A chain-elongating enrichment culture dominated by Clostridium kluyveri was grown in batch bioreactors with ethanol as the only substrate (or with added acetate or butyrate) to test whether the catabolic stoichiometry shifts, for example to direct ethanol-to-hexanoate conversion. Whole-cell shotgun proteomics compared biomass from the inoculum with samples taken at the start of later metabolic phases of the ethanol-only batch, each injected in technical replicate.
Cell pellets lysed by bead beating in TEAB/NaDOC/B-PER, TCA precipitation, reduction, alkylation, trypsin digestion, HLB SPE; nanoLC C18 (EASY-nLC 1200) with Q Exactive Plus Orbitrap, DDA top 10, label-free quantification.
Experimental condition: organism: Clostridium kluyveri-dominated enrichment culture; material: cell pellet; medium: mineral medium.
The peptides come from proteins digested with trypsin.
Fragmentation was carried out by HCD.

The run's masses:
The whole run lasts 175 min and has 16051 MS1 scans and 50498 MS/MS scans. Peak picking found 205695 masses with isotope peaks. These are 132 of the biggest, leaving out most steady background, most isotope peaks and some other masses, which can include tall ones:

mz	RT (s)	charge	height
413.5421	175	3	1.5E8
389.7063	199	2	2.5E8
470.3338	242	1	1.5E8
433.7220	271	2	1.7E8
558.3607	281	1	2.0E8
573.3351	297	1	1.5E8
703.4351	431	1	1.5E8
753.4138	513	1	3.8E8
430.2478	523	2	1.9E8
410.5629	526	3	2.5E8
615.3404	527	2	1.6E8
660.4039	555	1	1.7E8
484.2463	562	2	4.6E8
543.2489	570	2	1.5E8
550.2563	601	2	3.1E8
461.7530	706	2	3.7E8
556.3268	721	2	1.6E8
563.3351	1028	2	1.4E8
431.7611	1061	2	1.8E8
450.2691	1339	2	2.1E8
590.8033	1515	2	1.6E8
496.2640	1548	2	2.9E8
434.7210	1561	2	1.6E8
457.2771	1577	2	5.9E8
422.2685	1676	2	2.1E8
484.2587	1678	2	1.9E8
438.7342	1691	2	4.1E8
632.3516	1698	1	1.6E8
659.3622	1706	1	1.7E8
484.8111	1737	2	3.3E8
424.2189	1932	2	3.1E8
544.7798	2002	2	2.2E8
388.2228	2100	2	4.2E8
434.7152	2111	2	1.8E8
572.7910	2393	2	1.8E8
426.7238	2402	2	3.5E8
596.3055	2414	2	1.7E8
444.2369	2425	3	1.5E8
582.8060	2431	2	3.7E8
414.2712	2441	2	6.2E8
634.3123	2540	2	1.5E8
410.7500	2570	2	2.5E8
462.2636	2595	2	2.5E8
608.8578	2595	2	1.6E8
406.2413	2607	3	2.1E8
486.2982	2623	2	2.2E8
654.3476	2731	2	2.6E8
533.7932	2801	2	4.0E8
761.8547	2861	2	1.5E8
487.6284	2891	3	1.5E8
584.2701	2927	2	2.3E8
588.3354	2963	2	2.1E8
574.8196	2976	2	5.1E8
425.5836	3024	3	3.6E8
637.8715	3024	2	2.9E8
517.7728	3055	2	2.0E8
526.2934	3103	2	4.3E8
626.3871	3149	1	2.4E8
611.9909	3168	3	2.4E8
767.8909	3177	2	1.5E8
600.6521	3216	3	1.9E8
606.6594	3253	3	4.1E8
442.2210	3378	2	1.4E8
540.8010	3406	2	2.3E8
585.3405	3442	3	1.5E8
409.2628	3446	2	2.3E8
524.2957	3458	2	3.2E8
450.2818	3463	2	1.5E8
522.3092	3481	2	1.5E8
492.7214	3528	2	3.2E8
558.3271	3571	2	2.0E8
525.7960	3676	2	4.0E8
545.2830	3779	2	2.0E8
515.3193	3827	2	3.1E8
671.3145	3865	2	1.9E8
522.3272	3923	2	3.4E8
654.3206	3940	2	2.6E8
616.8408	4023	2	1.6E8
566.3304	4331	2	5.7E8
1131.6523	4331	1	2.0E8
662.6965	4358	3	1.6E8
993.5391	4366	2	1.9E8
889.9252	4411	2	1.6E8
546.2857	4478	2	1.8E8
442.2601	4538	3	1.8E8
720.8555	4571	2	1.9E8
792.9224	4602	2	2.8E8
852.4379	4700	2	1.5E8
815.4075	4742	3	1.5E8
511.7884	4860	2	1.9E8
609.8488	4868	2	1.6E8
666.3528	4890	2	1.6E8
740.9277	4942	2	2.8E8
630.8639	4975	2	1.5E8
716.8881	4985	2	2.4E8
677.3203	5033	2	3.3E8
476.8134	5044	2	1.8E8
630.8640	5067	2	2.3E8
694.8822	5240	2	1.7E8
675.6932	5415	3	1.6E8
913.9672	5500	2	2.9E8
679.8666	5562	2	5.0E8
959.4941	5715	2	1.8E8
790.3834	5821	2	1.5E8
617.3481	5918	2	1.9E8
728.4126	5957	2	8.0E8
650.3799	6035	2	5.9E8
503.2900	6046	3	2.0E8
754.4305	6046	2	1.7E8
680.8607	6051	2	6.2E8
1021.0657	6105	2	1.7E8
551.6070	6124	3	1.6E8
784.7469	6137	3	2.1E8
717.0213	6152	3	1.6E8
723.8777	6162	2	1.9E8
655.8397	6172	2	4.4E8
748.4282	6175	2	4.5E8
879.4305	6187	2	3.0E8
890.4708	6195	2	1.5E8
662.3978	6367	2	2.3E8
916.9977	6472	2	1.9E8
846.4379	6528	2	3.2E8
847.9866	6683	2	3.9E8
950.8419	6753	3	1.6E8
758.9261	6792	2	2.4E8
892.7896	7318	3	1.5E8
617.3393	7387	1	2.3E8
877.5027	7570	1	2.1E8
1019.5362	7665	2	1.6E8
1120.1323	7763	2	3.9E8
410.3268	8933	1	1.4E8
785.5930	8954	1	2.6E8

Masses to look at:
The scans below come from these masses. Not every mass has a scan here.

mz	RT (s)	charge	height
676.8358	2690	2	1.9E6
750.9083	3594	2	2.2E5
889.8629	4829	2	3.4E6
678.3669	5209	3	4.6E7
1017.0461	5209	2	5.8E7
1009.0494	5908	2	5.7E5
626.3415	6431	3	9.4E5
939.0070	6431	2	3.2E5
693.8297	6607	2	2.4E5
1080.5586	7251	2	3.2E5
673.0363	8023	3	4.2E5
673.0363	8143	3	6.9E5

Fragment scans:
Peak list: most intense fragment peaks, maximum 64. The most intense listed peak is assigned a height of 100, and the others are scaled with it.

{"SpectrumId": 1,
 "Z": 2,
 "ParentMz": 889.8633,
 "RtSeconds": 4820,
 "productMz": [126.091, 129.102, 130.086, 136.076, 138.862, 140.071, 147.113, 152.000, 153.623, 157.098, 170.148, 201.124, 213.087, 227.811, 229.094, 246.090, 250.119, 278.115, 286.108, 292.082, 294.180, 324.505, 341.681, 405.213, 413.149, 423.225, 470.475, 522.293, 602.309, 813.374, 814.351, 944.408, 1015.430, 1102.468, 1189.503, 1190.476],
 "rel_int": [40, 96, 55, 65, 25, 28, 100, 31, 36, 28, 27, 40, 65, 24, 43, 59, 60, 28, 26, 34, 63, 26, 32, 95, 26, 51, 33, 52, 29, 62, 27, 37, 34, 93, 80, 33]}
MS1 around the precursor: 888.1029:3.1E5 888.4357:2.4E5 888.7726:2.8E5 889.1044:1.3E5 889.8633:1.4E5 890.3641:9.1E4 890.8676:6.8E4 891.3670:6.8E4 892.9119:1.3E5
Shortlist:
#1 ETMNNSSAMC[Carbamidomethyl]MVEFK (0.99)
Explained peaks: 147.113 (y1); 294.180 (y2); 423.225 (y3); 522.293 (y4); 813.374 (y6); 944.408 (y7); 1015.430 (y8); 1102.468 (y9); 1189.503 (y10); 129.102 (y1-H2O); 130.086 (y1-NH3); 405.213 (y3-H2O); 213.087 (b2-H2O); 229.094 (internal-NN); 246.090 (internal-MN)

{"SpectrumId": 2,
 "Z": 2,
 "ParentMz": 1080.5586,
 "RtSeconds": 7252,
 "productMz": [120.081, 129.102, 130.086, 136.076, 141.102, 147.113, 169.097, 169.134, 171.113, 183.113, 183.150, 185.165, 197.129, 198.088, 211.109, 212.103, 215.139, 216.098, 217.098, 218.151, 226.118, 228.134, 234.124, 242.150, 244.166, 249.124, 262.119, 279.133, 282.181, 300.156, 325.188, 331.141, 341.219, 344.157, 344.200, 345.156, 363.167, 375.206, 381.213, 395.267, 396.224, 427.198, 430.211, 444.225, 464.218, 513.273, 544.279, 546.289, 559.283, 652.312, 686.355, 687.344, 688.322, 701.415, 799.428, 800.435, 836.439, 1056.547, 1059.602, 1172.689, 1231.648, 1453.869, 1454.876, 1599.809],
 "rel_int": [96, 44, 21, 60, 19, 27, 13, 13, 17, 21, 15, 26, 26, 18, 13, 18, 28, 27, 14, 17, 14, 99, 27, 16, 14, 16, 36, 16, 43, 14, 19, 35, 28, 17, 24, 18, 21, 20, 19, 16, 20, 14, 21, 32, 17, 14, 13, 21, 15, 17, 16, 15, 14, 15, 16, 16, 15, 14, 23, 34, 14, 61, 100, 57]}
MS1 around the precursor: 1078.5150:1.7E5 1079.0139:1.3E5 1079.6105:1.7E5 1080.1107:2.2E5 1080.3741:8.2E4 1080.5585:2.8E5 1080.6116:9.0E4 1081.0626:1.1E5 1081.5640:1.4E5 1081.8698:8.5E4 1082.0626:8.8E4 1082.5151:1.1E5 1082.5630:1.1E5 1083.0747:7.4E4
Shortlist:
#1 INFSVPTGNFGNILAAYYAK (0.90)
Explained peaks: 147.113 (y1); 218.151 (y2); 381.213 (y3); 544.279 (y4); 686.355 (y6); 799.428 (y7); 1599.809 (y15); 228.134 (b2); 375.206 (b3); 129.102 (y1-H2O); 130.086 (y1-NH3); 211.109 (b2-NH3); 444.225 (b4-H2O); 341.219 (internal-NIL); 120.081 (immonium F); 136.076 (immonium Y); 800.435 (y7 13C)

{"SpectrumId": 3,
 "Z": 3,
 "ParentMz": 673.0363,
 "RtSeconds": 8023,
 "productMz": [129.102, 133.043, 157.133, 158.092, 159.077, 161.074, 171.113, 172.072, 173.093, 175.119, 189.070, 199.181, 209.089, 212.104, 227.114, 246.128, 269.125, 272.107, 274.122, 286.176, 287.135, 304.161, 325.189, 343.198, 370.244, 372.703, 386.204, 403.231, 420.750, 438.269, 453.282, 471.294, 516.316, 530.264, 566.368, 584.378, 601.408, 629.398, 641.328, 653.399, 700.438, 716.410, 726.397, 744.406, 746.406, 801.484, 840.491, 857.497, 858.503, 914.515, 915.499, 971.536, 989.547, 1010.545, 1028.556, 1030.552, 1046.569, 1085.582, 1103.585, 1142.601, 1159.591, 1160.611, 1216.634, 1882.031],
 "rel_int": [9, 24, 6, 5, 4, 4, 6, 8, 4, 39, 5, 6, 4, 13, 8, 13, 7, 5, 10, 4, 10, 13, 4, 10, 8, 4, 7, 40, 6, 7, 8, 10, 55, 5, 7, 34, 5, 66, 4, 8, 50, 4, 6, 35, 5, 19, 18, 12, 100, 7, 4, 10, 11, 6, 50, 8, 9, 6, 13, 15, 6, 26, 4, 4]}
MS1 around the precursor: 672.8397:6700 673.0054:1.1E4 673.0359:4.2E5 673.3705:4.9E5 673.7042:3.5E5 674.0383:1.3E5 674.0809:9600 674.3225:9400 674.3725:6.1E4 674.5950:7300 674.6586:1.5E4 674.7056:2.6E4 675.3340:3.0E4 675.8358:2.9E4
Shortlist:
#1 KGLATLC[Carbamidomethyl]IGGGMGTALIVER (0.99)
Explained peaks: 175.119 (y1); 304.161 (y2); 403.231 (y3); 516.316 (y4); 629.398 (y5); 700.438 (y6); 801.484 (y7); 858.503 (y8); 989.547 (y9); 1046.569 (y10); 1103.585 (y11); 1160.611 (y12); 370.244 (b4); 471.294 (b5); 584.378 (b6); 744.406 (b7); 372.703 (b7++); 857.497 (b8); 914.515 (b9); 971.536 (b10); 1028.556 (b11); 1159.591 (b12); 1216.634 (b13); 158.092 (y1-NH3); 287.135 (y2-NH3); 386.204 (y3-NH3); 840.491 (y8-H2O); 420.750 (y8-H2O++); 1085.582 (y11-H2O); 1142.601 (y12-H2O); 453.282 (b5-H2O); 566.368 (b6-H2O); 726.397 (b7-H2O); 1010.545 (b11-H2O); 716.410 (a7); 159.077 (internal-GT); 161.074 (internal-GM-CO); 171.113 (internal-GL); 172.072 (internal-GGG); 173.093 (internal-AT); 189.070 (internal-GM); 246.128 (internal-LC[Carbamidomethyl]-CO); 274.122 (internal-LC[Carbamidomethyl]); 286.176 (internal-LAT); 343.198 (internal-GLAT); 133.043 (immonium C(cam))

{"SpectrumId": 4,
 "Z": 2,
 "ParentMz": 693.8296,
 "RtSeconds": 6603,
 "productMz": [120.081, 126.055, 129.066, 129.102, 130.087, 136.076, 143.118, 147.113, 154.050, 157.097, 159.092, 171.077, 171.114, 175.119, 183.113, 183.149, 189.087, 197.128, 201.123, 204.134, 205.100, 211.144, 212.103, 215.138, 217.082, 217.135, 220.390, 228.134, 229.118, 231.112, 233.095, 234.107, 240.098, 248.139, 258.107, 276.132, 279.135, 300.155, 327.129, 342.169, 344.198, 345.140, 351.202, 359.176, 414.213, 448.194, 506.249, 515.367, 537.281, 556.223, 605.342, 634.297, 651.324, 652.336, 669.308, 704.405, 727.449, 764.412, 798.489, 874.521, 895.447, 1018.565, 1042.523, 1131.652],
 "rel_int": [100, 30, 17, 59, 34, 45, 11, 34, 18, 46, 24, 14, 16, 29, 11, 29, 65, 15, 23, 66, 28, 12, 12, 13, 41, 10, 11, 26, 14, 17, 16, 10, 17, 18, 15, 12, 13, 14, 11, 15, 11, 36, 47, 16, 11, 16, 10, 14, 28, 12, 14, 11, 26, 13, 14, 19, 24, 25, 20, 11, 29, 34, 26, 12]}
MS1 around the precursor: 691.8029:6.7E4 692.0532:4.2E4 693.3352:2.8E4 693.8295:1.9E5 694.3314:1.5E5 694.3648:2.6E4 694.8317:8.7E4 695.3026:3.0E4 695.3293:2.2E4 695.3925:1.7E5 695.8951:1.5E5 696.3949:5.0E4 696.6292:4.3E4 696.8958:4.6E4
Shortlist:
#1 SEQFMLNWFGK (0.99)
Explained peaks: 147.113 (y1); 204.134 (y2); 351.202 (y3); 537.281 (y4); 651.324 (y5); 764.412 (y6); 895.447 (y7); 1042.523 (y8); 217.082 (b2); 345.140 (b3); 129.102 (y1-H2O); 130.087 (y1-NH3); 634.297 (y5-NH3); 327.129 (b3-H2O); 189.087 (a2); 228.134 (internal-LN); 240.098 (internal-EQ-H2O); 248.139 (internal-QF-CO); 258.107 (internal-EQ); 276.132 (internal-QF); 359.176 (internal-MLN); 414.213 (internal-LNW); 448.194 (internal-NWF); 120.081 (immonium F); 159.092 (immonium W)

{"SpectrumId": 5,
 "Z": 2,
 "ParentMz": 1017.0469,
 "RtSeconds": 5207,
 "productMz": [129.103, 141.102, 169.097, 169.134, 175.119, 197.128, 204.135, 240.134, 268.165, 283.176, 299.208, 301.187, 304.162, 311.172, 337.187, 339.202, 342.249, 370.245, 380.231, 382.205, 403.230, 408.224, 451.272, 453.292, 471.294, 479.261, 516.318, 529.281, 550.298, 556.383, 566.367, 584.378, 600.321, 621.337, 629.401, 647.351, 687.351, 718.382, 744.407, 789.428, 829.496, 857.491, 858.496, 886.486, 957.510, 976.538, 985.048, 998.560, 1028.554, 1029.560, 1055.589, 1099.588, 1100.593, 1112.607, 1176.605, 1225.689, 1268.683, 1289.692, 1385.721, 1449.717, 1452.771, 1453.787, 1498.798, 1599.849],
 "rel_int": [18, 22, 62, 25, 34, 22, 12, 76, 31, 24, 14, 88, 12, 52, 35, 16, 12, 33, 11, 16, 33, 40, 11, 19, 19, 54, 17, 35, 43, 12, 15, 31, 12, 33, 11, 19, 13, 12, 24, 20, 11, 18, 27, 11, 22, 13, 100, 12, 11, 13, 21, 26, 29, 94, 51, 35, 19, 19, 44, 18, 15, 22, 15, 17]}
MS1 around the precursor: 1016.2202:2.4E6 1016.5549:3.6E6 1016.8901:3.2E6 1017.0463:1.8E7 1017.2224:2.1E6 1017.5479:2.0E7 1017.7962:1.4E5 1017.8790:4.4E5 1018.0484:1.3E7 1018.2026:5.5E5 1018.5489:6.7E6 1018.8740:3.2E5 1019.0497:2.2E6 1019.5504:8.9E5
Relative to scan 3, this peptide measures about 15.99 Da heavier. Shared peaks include scan 3's b8, b11, y1, y2, y3, y4, y5 and y8. Moved by the same mass: that scan's y12 to 1176.605.
Shortlist:
#1 KGLATLC[Carbamidomethyl]IGGGM[Oxidation]GTALIVER (0.99)
Explained peaks: 175.119 (y1); 304.162 (y2); 403.230 (y3); 516.318 (y4); 629.401 (y5); 858.496 (y8); 1176.605 (y12); 1289.692 (y13); 1449.717 (y14); 299.208 (b3); 370.245 (b4); 471.294 (b5); 584.378 (b6); 744.407 (b7); 857.491 (b8); 1028.554 (b11); 998.560 (y10-CH4SO); 1055.589 (y11-CH4SO); 1112.607 (y12-CH4SO); 1225.689 (y13-CH4SO); 1385.721 (y14-CH4SO); 1498.798 (y15-CH4SO); 1599.849 (y16-CH4SO); 169.097 (b2-NH3); 566.367 (b6-H2O); 1453.787 (b16-CH4SO); 342.249 (a4); 556.383 (a6); 829.496 (a8); 985.048 (parent-CH4SO++); 1029.560 (b11 13C)

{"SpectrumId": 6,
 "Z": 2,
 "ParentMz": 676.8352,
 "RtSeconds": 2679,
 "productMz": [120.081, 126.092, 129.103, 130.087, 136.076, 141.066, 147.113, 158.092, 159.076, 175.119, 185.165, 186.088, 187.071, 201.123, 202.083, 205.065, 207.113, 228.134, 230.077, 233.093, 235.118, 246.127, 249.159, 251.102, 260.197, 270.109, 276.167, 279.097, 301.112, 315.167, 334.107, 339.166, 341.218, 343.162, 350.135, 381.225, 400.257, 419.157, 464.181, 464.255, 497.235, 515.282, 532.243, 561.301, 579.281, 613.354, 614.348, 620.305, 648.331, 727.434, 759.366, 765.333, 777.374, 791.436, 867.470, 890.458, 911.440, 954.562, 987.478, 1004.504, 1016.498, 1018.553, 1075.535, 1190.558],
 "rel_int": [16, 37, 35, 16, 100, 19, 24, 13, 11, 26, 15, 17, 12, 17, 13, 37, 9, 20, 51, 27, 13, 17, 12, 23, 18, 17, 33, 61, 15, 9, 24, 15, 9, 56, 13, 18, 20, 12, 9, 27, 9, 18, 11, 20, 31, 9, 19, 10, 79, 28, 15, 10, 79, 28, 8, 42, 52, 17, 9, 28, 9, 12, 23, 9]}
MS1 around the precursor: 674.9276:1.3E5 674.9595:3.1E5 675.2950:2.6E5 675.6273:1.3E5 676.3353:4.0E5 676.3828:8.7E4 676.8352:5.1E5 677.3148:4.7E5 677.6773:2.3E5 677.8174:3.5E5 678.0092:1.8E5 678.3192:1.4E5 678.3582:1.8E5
Shortlist:
#1 NDIVPGHMNLDK (0.70)
Explained peaks: 147.113 (y1); 620.305 (y5); 911.440 (y8); 230.077 (b2); 343.162 (b3); 129.103 (y1-H2O); 130.087 (y1-NH3); 579.281 (b6-NH3); 202.083 (a2); 315.167 (a3)

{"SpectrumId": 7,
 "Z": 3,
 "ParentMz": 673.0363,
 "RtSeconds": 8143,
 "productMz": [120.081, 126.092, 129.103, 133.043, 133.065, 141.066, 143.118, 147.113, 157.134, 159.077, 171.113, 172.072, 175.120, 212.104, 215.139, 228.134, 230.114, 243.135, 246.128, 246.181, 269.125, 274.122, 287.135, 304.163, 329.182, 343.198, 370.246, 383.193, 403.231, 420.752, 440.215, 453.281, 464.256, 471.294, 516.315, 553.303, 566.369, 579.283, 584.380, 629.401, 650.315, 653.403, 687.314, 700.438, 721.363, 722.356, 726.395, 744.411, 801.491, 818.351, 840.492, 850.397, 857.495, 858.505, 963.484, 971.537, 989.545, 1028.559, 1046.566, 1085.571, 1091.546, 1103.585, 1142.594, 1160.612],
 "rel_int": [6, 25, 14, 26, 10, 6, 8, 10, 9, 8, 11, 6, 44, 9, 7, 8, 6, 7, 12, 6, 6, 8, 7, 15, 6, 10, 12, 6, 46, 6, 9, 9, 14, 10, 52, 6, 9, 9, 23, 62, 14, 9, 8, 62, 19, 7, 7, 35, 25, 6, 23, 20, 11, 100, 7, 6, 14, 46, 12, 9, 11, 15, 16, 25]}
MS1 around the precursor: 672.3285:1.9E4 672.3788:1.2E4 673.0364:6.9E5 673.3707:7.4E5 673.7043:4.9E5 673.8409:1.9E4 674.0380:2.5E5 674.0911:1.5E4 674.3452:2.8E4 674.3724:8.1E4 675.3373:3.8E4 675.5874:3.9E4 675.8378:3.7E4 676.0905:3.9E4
Same precursor as scan 3, but 2 min later. Recurring here: that scan's y5, y6, y7, y8, y9, y10, y11 and y12.
Shortlist:
#1 KGLATLC[Carbamidomethyl]IGGGMGTALIVER (0.99)
Explained peaks: 175.120 (y1); 304.163 (y2); 403.231 (y3); 516.315 (y4); 629.401 (y5); 700.438 (y6); 801.491 (y7); 858.505 (y8); 989.545 (y9); 1046.566 (y10); 1103.585 (y11); 1160.612 (y12); 370.246 (b4); 471.294 (b5); 584.380 (b6); 744.411 (b7); 857.495 (b8); 971.537 (b10); 1028.559 (b11); 287.135 (y2-NH3); 840.492 (y8-H2O); 420.752 (y8-H2O++); 1085.571 (y11-H2O); 1142.594 (y12-H2O); 453.281 (b5-H2O); 566.369 (b6-H2O); 726.395 (b7-H2O); 141.066 (internal-GT-H2O); 143.118 (internal-GL-CO); 159.077 (internal-GT); 171.113 (internal-GL); 172.072 (internal-GGG); 212.104 (internal-GTA-H2O); 215.139 (internal-TL); 228.134 (internal-IGG); 230.114 (internal-GTA); 246.128 (internal-LC[Carbamidomethyl]-CO); 274.122 (internal-LC[Carbamidomethyl]); 343.198 (internal-GLAT); 133.043 (immonium C(cam))

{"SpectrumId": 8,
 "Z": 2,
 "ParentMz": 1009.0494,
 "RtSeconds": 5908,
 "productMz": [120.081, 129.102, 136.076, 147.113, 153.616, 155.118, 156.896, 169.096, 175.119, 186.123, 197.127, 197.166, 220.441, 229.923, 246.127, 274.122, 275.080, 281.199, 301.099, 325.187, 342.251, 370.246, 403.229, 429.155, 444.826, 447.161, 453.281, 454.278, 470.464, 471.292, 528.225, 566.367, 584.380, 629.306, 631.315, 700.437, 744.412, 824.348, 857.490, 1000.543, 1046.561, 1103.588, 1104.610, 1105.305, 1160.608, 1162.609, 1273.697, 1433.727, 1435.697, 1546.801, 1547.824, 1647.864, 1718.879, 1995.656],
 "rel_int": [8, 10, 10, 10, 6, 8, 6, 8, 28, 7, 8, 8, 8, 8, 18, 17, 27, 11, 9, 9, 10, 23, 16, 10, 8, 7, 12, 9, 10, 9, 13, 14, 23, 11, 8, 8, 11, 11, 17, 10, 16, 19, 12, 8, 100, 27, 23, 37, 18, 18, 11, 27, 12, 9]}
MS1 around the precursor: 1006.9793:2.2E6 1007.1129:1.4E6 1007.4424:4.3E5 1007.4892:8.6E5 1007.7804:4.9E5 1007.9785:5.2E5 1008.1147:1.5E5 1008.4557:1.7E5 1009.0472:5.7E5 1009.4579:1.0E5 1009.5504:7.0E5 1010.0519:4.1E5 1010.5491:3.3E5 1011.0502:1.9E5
The same neutral mass as scan 3, at another charge, but 35 min earlier. Shared peaks include scan 3's b7, b8, y1, y3, y6, y10, y11 and y12.
Shortlist:
#1 KGLATLC[Carbamidomethyl]IGGGMGTALIVER (0.99)
Explained peaks: 175.119 (y1); 403.229 (y3); 700.437 (y6); 1046.561 (y10); 1103.588 (y11); 1160.608 (y12); 1273.697 (y13); 1433.727 (y14); 1546.801 (y15); 1647.864 (y16); 1718.879 (y17); 186.123 (b2); 370.246 (b4); 471.292 (b5); 584.380 (b6); 744.412 (b7); 857.490 (b8); 169.096 (b2-NH3); 281.199 (b3-H2O); 453.281 (b5-H2O); 566.367 (b6-H2O); 342.251 (a4); 1000.543 (parent-NH3++); 246.127 (internal-LC[Carbamidomethyl]-CO); 274.122 (internal-LC[Carbamidomethyl])

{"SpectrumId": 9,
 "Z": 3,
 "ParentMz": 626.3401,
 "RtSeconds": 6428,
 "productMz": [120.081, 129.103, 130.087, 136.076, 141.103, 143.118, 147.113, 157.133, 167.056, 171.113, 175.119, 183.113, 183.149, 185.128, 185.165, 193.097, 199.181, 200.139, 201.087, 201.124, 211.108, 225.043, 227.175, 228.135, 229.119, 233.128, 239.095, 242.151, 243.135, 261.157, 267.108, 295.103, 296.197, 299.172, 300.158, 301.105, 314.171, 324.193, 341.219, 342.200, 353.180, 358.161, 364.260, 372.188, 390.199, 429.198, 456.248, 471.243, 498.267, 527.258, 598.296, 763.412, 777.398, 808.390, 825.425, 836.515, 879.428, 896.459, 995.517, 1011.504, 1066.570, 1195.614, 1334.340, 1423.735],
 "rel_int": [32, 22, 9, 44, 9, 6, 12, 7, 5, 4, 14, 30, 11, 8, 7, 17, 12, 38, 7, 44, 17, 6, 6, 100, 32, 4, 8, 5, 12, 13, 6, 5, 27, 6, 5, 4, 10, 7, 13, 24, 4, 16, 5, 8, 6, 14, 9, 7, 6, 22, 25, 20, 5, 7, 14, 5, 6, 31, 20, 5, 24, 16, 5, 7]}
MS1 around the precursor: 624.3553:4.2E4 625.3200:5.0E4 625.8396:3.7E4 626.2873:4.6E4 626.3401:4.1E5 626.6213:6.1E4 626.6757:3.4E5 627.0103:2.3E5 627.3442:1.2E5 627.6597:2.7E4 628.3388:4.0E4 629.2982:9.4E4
Shortlist:
#1 INILDIEAVANIAHENK (0.99)
Explained peaks: 147.113 (y1); 261.157 (y2); 390.199 (y3); 527.258 (y4); 598.296 (y5); 825.425 (y7); 896.459 (y8); 995.517 (y9); 498.267 (y9++); 1066.570 (y10); 1195.614 (y11); 1423.735 (y13); 228.135 (b2); 341.219 (b3); 129.103 (y1-H2O); 130.087 (y1-NH3); 372.188 (y3-H2O); 808.390 (y7-NH3); 879.428 (y8-NH3); 211.108 (b2-NH3); 324.193 (b3-NH3); 200.139 (a2); 143.118 (internal-AV-CO); 157.133 (internal-IA-CO); 171.113 (internal-AV); 185.128 (internal-IA); 199.181 (internal-IL-CO); 201.087 (internal-EA); 201.124 (internal-LD-CO); 227.175 (internal-IL); 229.119 (internal-LD); 242.151 (internal-AVA); 243.135 (internal-IE); 267.108 (internal-HE); 299.172 (internal-ANI); 300.158 (internal-EAV); 314.171 (internal-IEA); 342.200 (internal-ILD); 358.161 (internal-DIE); 429.198 (internal-DIEA); 456.248 (internal-NILD); 471.243 (internal-LDIE)

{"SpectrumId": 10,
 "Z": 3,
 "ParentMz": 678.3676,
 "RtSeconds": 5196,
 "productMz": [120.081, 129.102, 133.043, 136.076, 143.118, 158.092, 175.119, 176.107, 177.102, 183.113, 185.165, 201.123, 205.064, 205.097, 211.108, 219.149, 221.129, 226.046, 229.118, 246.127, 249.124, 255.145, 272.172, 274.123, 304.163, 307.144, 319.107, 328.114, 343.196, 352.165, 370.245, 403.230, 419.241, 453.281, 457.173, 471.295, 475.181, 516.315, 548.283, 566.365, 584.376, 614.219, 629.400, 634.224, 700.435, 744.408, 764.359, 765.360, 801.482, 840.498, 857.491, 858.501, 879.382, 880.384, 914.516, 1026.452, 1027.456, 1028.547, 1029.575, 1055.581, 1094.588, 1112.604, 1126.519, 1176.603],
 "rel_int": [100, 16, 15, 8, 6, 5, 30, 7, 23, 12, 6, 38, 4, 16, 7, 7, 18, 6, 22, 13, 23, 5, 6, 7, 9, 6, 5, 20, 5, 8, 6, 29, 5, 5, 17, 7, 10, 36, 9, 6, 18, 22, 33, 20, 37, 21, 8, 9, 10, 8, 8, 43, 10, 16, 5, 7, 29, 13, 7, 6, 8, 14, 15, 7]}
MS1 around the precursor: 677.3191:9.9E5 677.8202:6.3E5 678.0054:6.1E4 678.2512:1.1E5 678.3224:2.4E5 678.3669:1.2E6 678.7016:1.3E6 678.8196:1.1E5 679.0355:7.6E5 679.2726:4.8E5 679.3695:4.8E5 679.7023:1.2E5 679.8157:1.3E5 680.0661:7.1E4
Same neutral mass as scan 5, in a different charge state and at about the same time. The peaks in common include that scan's b11, y1, y2, y3, y4, y5, y8 and y12.
Shortlist:
#1 KGLATLC[Carbamidomethyl]IGGGM[Oxidation]GTALIVER (0.99)
Explained peaks: 175.119 (y1); 304.163 (y2); 403.230 (y3); 516.315 (y4); 629.400 (y5); 700.435 (y6); 801.482 (y7); 858.501 (y8); 1176.603 (y12); 370.245 (b4); 471.295 (b5); 584.376 (b6); 744.408 (b7); 857.491 (b8); 914.516 (b9); 1028.547 (b11); 158.092 (y1-NH3); 840.498 (y8-H2O); 1055.581 (y11-CH4SO); 1112.604 (y12-CH4SO); 453.281 (b5-H2O); 566.365 (b6-H2O); 319.107 (internal-GGGM[Oxidation]); 343.196 (internal-GLAT); 133.043 (immonium C(cam))

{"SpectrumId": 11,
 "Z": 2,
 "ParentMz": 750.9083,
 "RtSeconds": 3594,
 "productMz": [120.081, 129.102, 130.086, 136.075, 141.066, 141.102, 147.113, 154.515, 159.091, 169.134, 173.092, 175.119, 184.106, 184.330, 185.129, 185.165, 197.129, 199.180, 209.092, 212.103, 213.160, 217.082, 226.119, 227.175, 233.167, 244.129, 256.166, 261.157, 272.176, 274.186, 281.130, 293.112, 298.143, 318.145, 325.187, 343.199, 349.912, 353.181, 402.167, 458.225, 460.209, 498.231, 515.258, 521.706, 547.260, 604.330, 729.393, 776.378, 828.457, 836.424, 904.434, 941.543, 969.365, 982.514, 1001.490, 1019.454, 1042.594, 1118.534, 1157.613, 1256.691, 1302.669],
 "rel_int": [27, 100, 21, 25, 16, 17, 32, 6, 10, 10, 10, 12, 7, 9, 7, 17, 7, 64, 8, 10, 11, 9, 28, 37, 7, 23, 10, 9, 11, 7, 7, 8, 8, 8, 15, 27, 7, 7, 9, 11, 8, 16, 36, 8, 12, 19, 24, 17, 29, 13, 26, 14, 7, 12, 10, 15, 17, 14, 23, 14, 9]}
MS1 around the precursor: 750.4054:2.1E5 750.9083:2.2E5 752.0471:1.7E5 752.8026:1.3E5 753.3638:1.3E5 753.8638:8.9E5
Shortlist:
#1 DKVDTLVTIPNER at M+1 (0.99)
Explained peaks: 175.119 (y1); 515.258 (y4); 729.393 (y6); 828.457 (y7); 941.543 (y8); 1042.594 (y9); 1157.613 (y10); 1256.691 (y11); 244.129 (b2); 343.199 (b3); 458.225 (b4); 498.231 (y4-NH3); 226.119 (b2-H2O); 325.187 (b3-H2O)

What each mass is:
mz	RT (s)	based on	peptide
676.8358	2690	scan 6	NDIVPGHMNLDK (uncertain)
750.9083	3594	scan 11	DKVDTLVTIPNER at M+1
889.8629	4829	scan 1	ETMNNSSAMC[Carbamidomethyl]MVEFK
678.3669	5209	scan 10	KGLATLC[Carbamidomethyl]IGGGM[Oxidation]GTALIVER
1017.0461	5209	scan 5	KGLATLC[Carbamidomethyl]IGGGM[Oxidation]GTALIVER
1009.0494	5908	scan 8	KGLATLC[Carbamidomethyl]IGGGMGTALIVER
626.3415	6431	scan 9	INILDIEAVANIAHENK
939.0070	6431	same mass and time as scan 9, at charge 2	INILDIEAVANIAHENK
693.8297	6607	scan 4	SEQFMLNWFGK
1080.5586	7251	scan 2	INFSVPTGNFGNILAAYYAK
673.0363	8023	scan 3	KGLATLC[Carbamidomethyl]IGGGMGTALIVER
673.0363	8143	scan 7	KGLATLC[Carbamidomethyl]IGGGMGTALIVER